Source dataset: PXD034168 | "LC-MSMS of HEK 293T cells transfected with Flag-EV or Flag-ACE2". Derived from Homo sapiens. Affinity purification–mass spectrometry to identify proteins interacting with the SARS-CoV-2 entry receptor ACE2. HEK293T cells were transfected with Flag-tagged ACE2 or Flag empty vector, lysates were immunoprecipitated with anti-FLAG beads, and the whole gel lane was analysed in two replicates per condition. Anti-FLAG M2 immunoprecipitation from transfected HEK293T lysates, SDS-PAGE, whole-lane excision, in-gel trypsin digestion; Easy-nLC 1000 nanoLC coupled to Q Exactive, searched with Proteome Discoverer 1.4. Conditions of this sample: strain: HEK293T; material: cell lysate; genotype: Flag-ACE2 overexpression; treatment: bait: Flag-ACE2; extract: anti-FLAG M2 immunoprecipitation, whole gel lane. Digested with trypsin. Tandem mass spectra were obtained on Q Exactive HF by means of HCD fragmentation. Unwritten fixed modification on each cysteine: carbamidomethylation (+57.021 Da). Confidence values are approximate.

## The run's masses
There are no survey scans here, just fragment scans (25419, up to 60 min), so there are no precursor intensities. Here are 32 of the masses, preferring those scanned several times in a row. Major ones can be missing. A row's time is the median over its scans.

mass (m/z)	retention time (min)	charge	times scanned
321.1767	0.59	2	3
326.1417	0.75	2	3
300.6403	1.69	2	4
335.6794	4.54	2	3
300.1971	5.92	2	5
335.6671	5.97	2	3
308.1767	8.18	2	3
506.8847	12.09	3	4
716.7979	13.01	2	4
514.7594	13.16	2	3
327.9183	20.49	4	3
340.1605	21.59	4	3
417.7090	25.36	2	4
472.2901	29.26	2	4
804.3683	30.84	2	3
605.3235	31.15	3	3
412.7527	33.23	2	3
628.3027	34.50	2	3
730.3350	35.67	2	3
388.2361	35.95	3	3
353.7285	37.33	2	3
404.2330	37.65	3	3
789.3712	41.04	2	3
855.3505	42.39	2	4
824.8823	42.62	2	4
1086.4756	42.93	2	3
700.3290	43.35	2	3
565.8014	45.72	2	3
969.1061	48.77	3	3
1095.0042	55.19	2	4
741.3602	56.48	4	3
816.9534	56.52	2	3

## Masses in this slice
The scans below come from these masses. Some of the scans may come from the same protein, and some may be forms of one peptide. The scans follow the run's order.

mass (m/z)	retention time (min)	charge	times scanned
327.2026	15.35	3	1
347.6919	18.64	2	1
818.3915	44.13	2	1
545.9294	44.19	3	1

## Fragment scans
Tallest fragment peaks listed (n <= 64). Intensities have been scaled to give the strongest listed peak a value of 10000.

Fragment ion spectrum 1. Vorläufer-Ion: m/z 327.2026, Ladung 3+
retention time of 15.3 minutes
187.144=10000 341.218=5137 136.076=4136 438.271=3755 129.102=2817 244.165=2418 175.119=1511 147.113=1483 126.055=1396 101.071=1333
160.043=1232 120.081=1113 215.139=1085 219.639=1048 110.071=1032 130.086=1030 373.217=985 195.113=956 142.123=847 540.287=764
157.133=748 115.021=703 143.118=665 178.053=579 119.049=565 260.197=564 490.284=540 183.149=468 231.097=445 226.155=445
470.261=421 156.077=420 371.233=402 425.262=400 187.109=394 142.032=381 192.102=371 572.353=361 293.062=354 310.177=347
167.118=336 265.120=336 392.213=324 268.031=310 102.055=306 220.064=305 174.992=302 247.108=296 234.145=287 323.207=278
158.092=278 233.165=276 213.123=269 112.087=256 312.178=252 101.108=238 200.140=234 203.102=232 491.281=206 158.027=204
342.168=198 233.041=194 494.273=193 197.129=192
Ranking:
#1 QVLEHLLK (confidence 55%)
#2 LAKVPEPPK selected as M+1 (confidence 10%)
From: Vacuolar-sorting protein SNF8 (SNF8, Q96H20), if the peptide is right
Interpreted peaks (best match):
101.071,a1
101.108,immonium K
102.055,immonium E
110.071,immonium H
129.102,y1-H2O
130.086,y1-NH3
147.113,y1
187.144,y3 2+
200.140,a2
260.197,y2
323.207,b3-H2O
341.218,b3
470.261,b4

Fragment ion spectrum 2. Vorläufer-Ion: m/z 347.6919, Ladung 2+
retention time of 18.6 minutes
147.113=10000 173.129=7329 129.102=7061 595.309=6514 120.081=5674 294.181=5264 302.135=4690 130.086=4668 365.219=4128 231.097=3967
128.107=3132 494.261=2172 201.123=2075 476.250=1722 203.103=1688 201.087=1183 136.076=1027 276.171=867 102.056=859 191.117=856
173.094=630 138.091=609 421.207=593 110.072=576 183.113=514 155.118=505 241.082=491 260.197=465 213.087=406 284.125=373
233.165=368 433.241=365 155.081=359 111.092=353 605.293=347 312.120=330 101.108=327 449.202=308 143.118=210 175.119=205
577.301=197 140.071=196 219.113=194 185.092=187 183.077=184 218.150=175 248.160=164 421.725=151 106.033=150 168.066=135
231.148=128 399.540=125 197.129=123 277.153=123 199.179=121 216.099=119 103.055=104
Ranking: not identified

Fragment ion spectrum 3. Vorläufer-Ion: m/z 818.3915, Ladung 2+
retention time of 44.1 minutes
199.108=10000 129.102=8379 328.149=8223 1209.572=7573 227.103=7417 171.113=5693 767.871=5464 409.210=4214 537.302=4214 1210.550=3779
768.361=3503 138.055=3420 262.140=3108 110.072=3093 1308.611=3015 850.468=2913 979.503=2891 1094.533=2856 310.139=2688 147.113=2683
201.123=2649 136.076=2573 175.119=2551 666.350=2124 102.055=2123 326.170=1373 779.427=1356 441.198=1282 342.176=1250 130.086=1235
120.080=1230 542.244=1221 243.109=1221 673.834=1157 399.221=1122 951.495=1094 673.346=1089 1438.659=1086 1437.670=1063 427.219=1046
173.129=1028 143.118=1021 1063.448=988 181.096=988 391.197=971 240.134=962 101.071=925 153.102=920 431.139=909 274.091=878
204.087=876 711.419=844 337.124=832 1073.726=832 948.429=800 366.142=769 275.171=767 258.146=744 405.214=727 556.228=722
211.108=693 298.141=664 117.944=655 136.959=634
Ranking:
#1 TPEVDDEALEKFDK (confidence 99%)
From: Beta-lactoglobulin (LGB, P02754, Bos taurus), a common contaminant
Interpreted peaks:
102.055,immonium E
120.080,immonium F
129.102,y1-H2O
130.086,y1-NH3
147.113,y1
171.113,a2
181.096,b2-H2O
199.108,b2
227.103,internal PE
240.134,internal EK-H2O
258.146,internal EK
262.140,y2
310.139,b3-H2O
326.170,internal PEV
328.149,b3
391.197,y3-H2O
399.221,a4
405.214,internal EKF
409.210,y3
427.219,b4
431.139,internal DDEA
441.198,internal PEVD
537.302,y4
542.244,b5
556.228,internal PEVDD
666.350,y5
767.871,y13 2+
779.427,y6
850.468,y7
979.503,y8
1094.533,y9
1209.572,y10
1210.550,b11-NH3
1308.611,y11
1437.670,y12

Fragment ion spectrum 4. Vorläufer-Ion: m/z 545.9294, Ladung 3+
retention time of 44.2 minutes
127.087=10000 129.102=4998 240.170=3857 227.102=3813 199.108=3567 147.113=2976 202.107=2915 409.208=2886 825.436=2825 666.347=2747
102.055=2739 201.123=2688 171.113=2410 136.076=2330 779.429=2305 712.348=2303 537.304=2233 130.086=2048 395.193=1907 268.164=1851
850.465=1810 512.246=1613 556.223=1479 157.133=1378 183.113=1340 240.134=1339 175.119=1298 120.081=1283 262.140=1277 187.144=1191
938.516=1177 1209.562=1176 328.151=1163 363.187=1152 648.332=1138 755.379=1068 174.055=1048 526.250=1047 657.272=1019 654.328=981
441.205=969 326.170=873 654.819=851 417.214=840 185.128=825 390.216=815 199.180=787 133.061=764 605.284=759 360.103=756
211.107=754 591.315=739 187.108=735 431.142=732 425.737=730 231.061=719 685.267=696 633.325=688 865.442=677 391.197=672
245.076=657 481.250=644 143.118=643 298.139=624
Same neutral mass as scan 3, in a different charge state and at about the same time. Shared peaks include that scan's y1, y2, y3, y4, y5, y6, y7 and y10.
Ranking:
#1 TPEVDDEALEKFDK (confidence 99%)
From: Beta-lactoglobulin (LGB, P02754, Bos taurus), a common contaminant
Interpreted peaks:
102.055,immonium E
120.081,immonium F
129.102,y1-H2O
130.086,y1-NH3
147.113,y1
171.113,a2
199.108,b2
262.140,y2
326.170,internal PEV
328.151,b3
360.103,internal DDE
390.216,y6 2+
391.197,y3-H2O
409.208,y3
425.737,y7 2+
431.142,internal DDEA
481.250,y8-H2O 2+
512.246,y13 3+
537.304,y4
556.223,internal PEVDD
605.284,y10 2+
648.332,y5-H2O
654.819,y11 2+
657.272,b6
666.347,y5
685.267,internal PEVDDE
779.429,y6
850.465,y7
1209.562,y10

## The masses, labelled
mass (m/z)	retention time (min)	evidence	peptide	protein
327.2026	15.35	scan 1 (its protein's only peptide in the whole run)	QVLEHLLK (uncertain)	SNF8, if the peptide is right (rests on one peptide)
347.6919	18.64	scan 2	no label	-
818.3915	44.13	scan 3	TPEVDDEALEKFDK	LGB of Bos taurus, a contaminant
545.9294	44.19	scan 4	TPEVDDEALEKFDK	LGB of Bos taurus, a contaminant